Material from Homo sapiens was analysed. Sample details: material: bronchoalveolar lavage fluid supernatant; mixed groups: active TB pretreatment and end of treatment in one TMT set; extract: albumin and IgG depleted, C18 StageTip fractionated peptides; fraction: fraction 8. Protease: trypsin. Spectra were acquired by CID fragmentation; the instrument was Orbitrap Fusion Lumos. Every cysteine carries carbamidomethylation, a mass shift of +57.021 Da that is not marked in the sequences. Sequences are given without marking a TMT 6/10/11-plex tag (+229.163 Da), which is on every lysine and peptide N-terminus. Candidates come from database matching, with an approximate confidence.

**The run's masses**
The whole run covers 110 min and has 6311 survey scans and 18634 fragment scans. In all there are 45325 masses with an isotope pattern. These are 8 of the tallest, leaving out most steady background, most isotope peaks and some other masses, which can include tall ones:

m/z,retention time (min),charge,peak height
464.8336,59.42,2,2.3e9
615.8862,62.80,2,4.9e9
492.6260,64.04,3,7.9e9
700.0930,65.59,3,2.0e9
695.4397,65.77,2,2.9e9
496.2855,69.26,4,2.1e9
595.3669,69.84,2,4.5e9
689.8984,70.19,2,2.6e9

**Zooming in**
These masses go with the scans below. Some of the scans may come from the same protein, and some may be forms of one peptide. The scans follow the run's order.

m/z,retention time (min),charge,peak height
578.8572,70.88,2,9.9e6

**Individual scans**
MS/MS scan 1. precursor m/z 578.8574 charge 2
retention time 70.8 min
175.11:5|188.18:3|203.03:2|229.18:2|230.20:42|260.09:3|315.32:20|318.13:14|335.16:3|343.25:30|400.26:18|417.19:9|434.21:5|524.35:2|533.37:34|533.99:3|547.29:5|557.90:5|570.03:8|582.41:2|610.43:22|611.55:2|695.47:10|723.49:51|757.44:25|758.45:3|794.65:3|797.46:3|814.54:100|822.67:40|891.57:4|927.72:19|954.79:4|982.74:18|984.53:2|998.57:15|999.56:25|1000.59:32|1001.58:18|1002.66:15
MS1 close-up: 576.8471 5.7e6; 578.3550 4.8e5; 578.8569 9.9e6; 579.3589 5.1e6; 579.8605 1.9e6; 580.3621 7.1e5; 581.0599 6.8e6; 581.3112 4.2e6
Shortlist:
1. IGPLIVCR (near certain, 99%)
Peak annotations: y1 = 175.11, y2-17 = 318.13, y2 = 335.16, b1 = 343.25, b2 = 400.26, y3-17 = 417.19, y3 = 434.21, y4 = 547.29, a4 = 582.41, b4 = 610.43, b5 = 723.49, y6 = 757.44, y6 M+1 = 758.45, y7-17 = 797.46

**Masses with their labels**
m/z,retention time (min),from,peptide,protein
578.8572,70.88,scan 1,IGPLIVCR,CP